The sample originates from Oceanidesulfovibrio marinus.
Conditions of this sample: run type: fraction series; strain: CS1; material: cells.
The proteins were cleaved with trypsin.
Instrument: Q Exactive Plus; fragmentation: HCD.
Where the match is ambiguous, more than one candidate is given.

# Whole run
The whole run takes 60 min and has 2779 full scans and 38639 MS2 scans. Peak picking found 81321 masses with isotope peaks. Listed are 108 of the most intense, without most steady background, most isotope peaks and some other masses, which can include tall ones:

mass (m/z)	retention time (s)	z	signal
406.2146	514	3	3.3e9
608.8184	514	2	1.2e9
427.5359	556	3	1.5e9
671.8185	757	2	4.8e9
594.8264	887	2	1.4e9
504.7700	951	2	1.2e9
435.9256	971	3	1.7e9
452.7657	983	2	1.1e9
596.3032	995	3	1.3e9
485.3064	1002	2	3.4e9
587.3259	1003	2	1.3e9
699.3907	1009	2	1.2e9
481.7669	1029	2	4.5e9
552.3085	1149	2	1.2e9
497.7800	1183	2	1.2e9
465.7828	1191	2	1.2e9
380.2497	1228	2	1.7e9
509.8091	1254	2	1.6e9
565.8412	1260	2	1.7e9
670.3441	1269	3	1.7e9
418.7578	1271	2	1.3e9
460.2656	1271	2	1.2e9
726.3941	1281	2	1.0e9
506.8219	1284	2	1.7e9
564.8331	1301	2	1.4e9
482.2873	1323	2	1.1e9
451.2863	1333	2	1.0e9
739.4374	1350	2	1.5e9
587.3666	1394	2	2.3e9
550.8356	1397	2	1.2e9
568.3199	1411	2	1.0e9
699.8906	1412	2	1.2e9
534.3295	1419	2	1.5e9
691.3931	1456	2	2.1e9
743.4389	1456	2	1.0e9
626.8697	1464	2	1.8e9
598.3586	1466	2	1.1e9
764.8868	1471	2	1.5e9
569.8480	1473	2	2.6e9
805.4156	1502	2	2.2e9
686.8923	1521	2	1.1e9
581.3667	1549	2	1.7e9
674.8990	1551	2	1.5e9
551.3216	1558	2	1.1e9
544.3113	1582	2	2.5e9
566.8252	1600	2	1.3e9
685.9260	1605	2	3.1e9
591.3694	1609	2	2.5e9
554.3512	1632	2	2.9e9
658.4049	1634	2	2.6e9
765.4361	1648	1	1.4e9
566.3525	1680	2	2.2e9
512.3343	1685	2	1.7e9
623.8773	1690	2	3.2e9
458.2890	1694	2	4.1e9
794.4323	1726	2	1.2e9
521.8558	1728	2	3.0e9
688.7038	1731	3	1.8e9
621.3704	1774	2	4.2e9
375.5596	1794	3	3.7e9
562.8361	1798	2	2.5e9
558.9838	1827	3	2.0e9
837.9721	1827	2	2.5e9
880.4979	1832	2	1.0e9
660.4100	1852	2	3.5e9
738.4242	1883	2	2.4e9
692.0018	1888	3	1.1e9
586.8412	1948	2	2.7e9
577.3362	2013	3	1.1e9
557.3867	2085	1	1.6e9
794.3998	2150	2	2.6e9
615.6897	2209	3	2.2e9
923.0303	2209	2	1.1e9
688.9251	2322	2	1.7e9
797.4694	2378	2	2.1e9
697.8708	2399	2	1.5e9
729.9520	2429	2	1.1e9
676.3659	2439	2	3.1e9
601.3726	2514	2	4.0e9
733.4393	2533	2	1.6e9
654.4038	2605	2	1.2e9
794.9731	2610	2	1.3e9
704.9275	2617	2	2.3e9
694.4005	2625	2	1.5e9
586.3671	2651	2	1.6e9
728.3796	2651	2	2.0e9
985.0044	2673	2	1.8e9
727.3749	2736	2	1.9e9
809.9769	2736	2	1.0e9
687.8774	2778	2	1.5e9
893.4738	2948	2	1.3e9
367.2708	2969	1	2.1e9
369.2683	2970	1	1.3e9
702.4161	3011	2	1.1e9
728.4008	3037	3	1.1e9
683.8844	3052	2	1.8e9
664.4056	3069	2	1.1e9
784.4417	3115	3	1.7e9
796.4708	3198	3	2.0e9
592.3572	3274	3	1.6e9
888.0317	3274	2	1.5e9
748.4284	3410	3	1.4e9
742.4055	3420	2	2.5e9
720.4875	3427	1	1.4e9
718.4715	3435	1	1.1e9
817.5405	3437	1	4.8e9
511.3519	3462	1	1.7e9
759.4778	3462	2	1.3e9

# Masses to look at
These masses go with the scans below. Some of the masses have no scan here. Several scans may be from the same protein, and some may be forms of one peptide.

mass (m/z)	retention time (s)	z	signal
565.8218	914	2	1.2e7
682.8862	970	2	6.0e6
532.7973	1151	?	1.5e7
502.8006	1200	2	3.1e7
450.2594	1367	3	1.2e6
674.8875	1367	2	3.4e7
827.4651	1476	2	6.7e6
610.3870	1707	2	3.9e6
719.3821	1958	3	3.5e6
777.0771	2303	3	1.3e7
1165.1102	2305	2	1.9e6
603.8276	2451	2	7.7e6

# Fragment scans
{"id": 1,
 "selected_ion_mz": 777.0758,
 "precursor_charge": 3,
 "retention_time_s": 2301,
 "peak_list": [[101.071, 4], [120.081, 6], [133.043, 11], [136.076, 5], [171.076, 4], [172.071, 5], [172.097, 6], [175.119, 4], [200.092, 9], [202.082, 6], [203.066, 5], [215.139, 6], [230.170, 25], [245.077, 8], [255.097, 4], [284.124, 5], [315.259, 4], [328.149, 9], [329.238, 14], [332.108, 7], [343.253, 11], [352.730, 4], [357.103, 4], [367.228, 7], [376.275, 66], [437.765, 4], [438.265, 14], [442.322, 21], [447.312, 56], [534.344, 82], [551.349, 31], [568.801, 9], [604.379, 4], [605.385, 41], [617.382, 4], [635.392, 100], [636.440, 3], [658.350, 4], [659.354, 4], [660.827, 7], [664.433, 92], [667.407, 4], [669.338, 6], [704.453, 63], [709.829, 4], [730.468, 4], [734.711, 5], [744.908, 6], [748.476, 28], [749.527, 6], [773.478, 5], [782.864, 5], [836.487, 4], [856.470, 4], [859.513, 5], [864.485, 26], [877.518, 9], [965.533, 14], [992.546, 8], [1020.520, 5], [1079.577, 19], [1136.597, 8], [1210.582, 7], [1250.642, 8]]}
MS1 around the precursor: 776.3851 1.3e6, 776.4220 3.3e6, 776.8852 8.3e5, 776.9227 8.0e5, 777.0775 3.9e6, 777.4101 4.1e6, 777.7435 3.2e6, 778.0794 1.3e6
Likeliest peptide: [TMT6plex]-VLYVC[Carbamidomethyl]TNGNSDELTSAK[TMT6plex]
Certainty: high, 99%
From: Leucine-binding protein domain-containing protein (DQK91_05260, A0A6P1ZKE0)
Assignments: 133.043 [imm C(cam)], 136.076 [imm Y], 172.071 [NG internal], 202.082 [NS internal], 203.066 [SD internal], 215.139 [LT internal], 230.170 [cleaved tag], 245.077 [DE internal], 329.238 [b(1)], 332.108 [SDE internal], 376.275 [y(1)], 442.322 [b(2)], 447.312 [y(2)], 534.344 [y(3)], 605.385 [b(3)], 617.382 [y(4)-H2O], 635.392 [y(4)], 704.453 [b(4)], 730.468 [y(5)-H2O], 748.476 [y(5)], 836.487 [a(5)], 859.513 [y(6)-H2O], 864.485 [b(5)], 877.518 [y(6)], 965.533 [b(6)], 992.546 [y(7)], 1079.577 [b(7)], 1136.597 [b(8)], 1250.642 [b(9)]

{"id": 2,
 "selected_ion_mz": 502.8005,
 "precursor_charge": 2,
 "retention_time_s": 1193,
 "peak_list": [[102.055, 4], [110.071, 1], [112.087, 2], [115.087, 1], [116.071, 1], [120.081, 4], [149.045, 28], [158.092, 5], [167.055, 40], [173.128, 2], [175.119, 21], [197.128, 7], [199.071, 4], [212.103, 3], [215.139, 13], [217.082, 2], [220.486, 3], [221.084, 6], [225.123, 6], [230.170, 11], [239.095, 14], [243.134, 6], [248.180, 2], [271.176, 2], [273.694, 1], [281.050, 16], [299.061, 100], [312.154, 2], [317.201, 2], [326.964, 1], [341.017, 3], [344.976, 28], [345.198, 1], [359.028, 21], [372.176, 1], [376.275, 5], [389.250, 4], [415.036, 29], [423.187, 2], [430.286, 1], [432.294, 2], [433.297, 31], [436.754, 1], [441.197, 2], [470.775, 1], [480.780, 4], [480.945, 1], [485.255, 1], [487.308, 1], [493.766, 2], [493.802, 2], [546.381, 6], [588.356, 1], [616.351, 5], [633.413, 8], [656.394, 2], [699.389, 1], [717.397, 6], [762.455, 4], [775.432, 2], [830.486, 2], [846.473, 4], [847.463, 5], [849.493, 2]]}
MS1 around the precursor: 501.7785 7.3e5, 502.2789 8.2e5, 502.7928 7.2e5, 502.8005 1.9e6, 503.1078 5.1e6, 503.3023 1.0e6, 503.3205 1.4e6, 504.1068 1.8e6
Likeliest peptide: [TMT6plex]-SLGETIR
Certainty: fairly high, 90%
From: ABC transporter ATP-binding protein (DQK91_11300, A0A6P1ZG60)
Assignments: 102.055 [imm E], 112.087 [imm R-NH3], 158.092 [y(1)-NH3], 175.119 [y(1)], 230.170 [cleaved tag], 271.176 [y(2)-NH3], 317.201 [b(1)], 389.250 [y(3)], 430.286 [b(2)], 487.308 [b(3)], 588.356 [a(4)], 616.351 [b(4)], 699.389 [b(5)-H2O], 717.397 [b(5)], 830.486 [b(6)]

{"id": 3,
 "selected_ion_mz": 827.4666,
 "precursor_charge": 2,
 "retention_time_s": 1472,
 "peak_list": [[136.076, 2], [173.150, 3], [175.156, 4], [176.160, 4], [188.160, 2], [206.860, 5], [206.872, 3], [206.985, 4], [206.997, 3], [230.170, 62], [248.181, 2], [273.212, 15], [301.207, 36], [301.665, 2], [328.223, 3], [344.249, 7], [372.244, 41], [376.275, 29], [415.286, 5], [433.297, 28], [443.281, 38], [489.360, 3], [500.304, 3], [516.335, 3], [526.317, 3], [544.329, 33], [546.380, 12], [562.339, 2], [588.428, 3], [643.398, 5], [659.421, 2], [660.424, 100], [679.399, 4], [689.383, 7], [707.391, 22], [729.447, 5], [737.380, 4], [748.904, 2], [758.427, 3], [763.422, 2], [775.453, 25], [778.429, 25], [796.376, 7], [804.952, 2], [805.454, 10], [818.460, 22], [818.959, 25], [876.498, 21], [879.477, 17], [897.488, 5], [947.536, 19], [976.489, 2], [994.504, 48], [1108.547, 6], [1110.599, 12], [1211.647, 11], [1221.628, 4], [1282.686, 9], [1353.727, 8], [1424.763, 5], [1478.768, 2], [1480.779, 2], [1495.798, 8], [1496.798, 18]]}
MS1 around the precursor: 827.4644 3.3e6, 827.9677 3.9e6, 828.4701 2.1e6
Likeliest peptide: [TMT6plex]-AAATYATN[Deamidated]NLGK[TMT6plex]
Certainty: high, 99%
From: Leucine-binding protein domain-containing protein (DQK91_05260, A0A6P1ZKE0)
Assignments: 136.076 [imm Y], 230.170 [cleaved tag], 273.212 [a(1)], 301.207 [b(1)], 344.249 [a(2)], 372.244 [b(2)], 376.275 [y(1)], 415.286 [a(3)], 433.297 [y(2)], 443.281 [b(3)], 516.335 [a(4)], 526.317 [b(4)-H2O], 544.329 [b(4)], 546.380 [y(3)], 643.398 [y(4)-NH3], 660.424 [y(4)], 679.399 [a(5)], 689.383 [b(5)-H2O], 707.391 [b(5)], 758.427 [y(5)-NH3], 775.453 [y(5)], 778.429 [b(6)], 818.460 [precursor-H2O^2], 818.959 [precursor-H2O^2 iso1], 876.498 [y(6)], 879.477 [b(7)], 947.536 [y(7)], 976.489 [b(8)-H2O], 994.504 [b(8)], 1108.547 [b(9)], 1110.599 [y(8)], 1211.647 [y(9)], 1221.628 [b(10)], 1282.686 [y(10)], 1353.727 [y(11)]

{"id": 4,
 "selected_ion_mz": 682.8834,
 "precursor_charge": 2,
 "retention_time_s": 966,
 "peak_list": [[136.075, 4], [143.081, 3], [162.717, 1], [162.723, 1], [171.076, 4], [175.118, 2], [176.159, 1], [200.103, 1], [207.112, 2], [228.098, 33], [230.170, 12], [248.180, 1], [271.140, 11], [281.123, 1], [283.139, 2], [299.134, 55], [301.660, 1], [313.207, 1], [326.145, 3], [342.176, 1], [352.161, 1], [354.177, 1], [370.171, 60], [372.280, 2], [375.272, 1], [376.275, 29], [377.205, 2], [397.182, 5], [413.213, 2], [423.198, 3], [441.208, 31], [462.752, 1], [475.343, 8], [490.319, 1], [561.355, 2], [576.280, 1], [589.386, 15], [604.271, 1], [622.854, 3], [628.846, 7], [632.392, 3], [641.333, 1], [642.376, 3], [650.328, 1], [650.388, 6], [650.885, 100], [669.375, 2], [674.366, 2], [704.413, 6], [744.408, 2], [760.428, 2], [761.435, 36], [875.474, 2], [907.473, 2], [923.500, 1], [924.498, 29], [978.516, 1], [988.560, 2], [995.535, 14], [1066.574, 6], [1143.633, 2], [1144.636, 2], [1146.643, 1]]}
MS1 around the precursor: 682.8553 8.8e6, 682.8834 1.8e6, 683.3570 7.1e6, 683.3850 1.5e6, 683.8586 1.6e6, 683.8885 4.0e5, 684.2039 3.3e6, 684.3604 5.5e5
Likeliest peptide: [TMT6plex]-M[Oxidation]INEAANK[TMT6plex]
Certainty: fairly high, 90%
From: Leucine-binding protein domain-containing protein (DQK91_05260, A0A6P1ZKE0)
Assignments: 230.170 [cleaved tag], 376.275 [y(1)], 377.205 [b(1)], 490.319 [y(2)], 561.355 [y(3)], 632.392 [y(4)], 650.885 [precursor-CH4SO^2], 669.375 [b(4)-CH4SO], 674.366 [precursor-NH3^2], 744.408 [y(5)-NH3], 761.435 [y(5)], 875.474 [y(6)], 988.560 [y(7)]

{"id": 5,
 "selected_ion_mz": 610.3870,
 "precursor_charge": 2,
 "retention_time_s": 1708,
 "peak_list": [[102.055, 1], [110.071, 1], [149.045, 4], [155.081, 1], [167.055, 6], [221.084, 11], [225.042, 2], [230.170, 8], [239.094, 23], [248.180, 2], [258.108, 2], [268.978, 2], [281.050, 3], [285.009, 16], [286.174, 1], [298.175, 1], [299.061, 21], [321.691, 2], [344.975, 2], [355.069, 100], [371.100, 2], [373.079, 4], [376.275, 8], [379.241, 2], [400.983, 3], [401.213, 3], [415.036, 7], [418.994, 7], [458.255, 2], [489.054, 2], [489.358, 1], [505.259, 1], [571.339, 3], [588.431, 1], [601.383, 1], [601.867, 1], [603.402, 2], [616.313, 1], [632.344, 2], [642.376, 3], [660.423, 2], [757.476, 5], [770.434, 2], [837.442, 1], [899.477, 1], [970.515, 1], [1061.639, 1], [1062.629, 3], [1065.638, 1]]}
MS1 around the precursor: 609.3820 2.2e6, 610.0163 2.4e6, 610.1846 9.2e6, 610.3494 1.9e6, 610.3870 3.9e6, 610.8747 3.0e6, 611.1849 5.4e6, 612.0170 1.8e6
Likeliest peptide: no confident match

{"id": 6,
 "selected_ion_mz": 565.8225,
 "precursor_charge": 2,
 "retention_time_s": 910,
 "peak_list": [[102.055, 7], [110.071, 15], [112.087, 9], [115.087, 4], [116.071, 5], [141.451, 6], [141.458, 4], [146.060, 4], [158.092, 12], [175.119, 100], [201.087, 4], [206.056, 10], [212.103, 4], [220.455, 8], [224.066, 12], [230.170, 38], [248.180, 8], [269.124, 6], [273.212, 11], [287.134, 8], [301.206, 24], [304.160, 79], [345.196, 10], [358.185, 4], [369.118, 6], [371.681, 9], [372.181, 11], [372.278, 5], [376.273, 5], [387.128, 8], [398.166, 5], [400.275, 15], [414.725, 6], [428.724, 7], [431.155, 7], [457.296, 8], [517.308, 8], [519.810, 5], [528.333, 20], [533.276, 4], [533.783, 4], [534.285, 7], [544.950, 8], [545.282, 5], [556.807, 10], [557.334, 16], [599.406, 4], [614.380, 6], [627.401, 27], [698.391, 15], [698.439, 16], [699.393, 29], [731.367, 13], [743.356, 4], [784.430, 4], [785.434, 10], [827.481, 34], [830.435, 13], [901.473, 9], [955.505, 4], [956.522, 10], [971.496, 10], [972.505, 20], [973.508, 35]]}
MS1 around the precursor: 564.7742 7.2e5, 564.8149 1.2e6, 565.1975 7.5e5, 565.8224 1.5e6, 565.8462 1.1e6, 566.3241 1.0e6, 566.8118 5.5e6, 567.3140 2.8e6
Likeliest peptide: [TMT6plex]-AVGAVAEER
Certainty: high, 99%
From: Leucine-binding protein domain-containing protein (DQK91_05260, A0A6P1ZKE0)
Assignments: 102.055 [imm E], 112.087 [imm R-NH3], 158.092 [y(1)-NH3], 175.119 [y(1)], 201.087 [AE internal], 230.170 [cleaved tag], 273.212 [a(1)], 287.134 [y(2)-NH3], 301.206 [b(1)], 304.160 [y(2)], 372.278 [a(2)], 400.275 [b(2)], 457.296 [b(3)], 528.333 [b(4)], 599.406 [a(5)], 627.401 [b(5)], 698.439 [b(6)], 731.367 [y(7)], 827.481 [b(7)], 830.435 [y(8)], 956.522 [b(8)]

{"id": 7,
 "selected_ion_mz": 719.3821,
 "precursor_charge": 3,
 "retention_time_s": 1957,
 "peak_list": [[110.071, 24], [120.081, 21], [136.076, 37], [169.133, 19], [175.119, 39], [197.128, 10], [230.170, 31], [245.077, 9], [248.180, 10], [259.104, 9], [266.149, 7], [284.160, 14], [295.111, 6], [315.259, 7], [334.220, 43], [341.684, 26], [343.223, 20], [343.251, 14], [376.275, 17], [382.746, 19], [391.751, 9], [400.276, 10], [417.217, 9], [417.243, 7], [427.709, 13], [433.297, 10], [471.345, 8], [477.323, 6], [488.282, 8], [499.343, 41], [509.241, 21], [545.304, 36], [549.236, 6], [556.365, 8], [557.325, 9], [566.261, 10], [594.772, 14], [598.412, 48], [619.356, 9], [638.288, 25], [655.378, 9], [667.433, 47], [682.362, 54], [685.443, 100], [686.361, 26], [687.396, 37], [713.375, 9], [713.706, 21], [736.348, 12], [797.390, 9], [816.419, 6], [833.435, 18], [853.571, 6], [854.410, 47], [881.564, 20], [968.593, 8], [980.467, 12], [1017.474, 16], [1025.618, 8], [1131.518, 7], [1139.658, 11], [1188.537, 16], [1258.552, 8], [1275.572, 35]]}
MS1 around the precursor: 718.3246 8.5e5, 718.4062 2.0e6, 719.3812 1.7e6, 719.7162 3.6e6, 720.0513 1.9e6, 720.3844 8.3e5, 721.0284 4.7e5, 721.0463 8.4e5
Likeliest peptide: [TMT6plex]-IGVVSPVSGNYGDHGALER
Certainty: high, 99%
From: Leucine-binding protein domain-containing protein (DQK91_05260, A0A6P1ZKE0)
Assignments: 110.071 [imm H], 136.076 [imm Y], 169.133 [PV-CO internal], 175.119 [y(1)], 197.128 [PV internal], 230.170 [cleaved tag], 259.104 [SGN internal], 266.149 [VSP-H2O internal], 284.160 [VSP internal], 315.259 [a(1)], 341.684 [y(6)^2], 343.251 [b(1)], 400.276 [b(2)], 417.243 [y(3)], 427.709 [y(8)^2], 471.345 [a(3)], 488.282 [y(4)], 499.343 [b(3)], 509.241 [y(9)^2], 545.304 [y(5)], 566.261 [y(10)^2], 594.772 [y(11)^2], 598.412 [b(4)], 638.288 [y(12)^2], 667.433 [b(5)-H2O], 682.362 [y(6)], 685.443 [b(5)], 713.375 [precursor-H2O^3], 713.706 [precursor-NH3^3], 736.348 [y(14)^2], 797.390 [y(7)], 853.571 [a(7)], 854.410 [y(8)], 881.564 [b(7)], 968.593 [b(8)], 1017.474 [y(9)], 1025.618 [b(9)], 1131.518 [y(10)], 1139.658 [b(10)], 1188.537 [y(11)], 1258.552 [y(12)-NH3], 1275.572 [y(12)]

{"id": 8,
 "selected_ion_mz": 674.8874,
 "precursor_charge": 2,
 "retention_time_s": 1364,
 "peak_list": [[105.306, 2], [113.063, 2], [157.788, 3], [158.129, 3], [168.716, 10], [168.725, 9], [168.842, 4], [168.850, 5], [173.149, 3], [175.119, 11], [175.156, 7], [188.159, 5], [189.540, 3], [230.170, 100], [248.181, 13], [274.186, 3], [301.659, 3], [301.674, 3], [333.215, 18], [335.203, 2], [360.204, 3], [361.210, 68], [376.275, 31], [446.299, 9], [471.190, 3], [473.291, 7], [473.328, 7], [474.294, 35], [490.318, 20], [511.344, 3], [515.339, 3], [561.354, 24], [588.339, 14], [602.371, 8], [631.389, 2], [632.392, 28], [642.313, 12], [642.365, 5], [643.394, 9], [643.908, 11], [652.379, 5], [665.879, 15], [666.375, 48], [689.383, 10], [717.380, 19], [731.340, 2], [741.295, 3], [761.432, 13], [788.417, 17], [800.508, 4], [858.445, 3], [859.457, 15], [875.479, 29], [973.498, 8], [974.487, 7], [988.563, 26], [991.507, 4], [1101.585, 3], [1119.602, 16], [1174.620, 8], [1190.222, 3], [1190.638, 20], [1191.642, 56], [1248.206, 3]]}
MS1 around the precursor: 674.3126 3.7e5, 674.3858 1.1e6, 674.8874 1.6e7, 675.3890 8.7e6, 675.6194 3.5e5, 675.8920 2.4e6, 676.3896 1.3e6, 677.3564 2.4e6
Compared with scan 4, this peptide measures about 15.99 Da lighter. The peaks in common include that scan's y(1), y(2), y(3), y(4), y(5), y(6) and y(7). Moved by the same mass: scan 4's b(1) to 361.210.
Likeliest peptide: [TMT6plex]-MINEAANK[TMT6plex]
Certainty: high, 99%
From: Leucine-binding protein domain-containing protein (DQK91_05260, A0A6P1ZKE0)
Assignments: 230.170 [cleaved tag], 333.215 [a(1)], 361.210 [b(1)], 376.275 [y(1)], 446.299 [a(2)], 473.291 [y(2)-NH3], 474.294 [b(2)], 490.318 [y(2)], 561.354 [y(3)], 588.339 [b(3)], 632.392 [y(4)], 665.879 [precursor-H2O^2], 666.375 [precursor-NH3^2], 689.383 [a(4)], 717.380 [b(4)], 761.432 [y(5)], 788.417 [b(5)], 858.445 [y(6)-NH3], 859.457 [b(6)], 875.479 [y(6)], 973.498 [b(7)], 988.563 [y(7)]

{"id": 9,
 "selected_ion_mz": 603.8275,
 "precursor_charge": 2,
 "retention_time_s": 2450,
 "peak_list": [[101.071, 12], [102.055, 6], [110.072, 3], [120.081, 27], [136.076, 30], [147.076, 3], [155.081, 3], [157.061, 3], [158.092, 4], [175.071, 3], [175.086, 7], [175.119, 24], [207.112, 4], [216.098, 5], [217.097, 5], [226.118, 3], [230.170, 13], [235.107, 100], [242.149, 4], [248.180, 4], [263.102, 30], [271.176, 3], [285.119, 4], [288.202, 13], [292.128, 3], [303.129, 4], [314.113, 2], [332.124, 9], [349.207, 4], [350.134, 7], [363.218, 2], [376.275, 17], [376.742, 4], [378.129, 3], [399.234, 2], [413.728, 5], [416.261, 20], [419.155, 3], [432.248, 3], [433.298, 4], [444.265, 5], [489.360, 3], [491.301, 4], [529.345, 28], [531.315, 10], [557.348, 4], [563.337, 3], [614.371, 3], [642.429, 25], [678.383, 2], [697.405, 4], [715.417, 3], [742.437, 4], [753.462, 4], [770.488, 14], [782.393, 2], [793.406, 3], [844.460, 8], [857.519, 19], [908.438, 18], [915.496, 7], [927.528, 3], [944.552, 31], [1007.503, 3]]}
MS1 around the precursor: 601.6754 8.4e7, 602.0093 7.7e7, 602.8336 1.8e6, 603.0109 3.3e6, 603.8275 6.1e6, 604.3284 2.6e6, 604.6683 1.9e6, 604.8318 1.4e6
Likeliest peptide: DFSSQLLQIR
Certainty: high, 99%
From: Leucine-binding protein domain-containing protein (DQK91_05260, A0A6P1ZKE0)
Assignments: 101.071 [imm Q], 120.081 [imm F], 147.076 [SS-CO internal], 157.061 [SS-H2O internal], 158.092 [y(1)-NH3], 175.071 [SS internal], 175.119 [y(1)], 216.098 [SQ internal], 235.107 [a(2)], 242.149 [QL internal], 263.102 [b(2)], 271.176 [y(2)-NH3], 285.119 [SSQ-H2O internal], 288.202 [y(2)], 303.129 [SSQ internal], 332.124 [b(3)-H2O], 350.134 [b(3)], 399.234 [y(3)-NH3], 416.261 [y(3)], 419.155 [b(4)-H2O], 529.345 [y(4)], 642.429 [y(5)], 753.462 [y(6)-NH3], 770.488 [y(6)], 857.519 [y(7)], 927.528 [y(8)-NH3], 944.552 [y(8)]

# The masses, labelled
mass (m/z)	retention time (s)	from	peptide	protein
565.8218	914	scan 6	[TMT6plex]-AVGAVAEER	Leucine-binding protein domain-containing protein (A0A6P1ZKE0)
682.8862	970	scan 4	[TMT6plex]-M[Oxidation]INEAANK[TMT6plex]	Leucine-binding protein domain-containing protein (A0A6P1ZKE0)
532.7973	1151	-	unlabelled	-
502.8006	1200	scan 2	[TMT6plex]-SLGETIR	ABC transporter ATP-binding protein (A0A6P1ZG60)
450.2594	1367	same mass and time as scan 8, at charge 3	[TMT6plex]-MINEAANK[TMT6plex]	Leucine-binding protein domain-containing protein (A0A6P1ZKE0)
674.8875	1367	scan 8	[TMT6plex]-MINEAANK[TMT6plex]	Leucine-binding protein domain-containing protein (A0A6P1ZKE0)
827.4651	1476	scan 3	[TMT6plex]-AAATYATN[Deamidated]NLGK[TMT6plex]	Leucine-binding protein domain-containing protein (A0A6P1ZKE0)
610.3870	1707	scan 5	unlabelled	-
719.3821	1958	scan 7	[TMT6plex]-IGVVSPVSGNYGDHGALER	Leucine-binding protein domain-containing protein (A0A6P1ZKE0)
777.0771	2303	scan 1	[TMT6plex]-VLYVC[Carbamidomethyl]TNGNSDELTSAK[TMT6plex]	Leucine-binding protein domain-containing protein (A0A6P1ZKE0)
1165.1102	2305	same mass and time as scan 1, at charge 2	[TMT6plex]-VLYVC[Carbamidomethyl]TNGNSDELTSAK[TMT6plex]	Leucine-binding protein domain-containing protein (A0A6P1ZKE0)
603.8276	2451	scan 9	DFSSQLLQIR	Leucine-binding protein domain-containing protein (A0A6P1ZKE0)

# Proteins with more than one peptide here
- Scans 1, 3, 4, 6, 7, 8 and 9: 6 peptides of Leucine-binding protein domain-containing protein (DQK91_05260, A0A6P1ZKE0). These scans cover residues 58-76, 136-144, 146-162, 180-191, 233-242 and 342-349 of its 433 residues.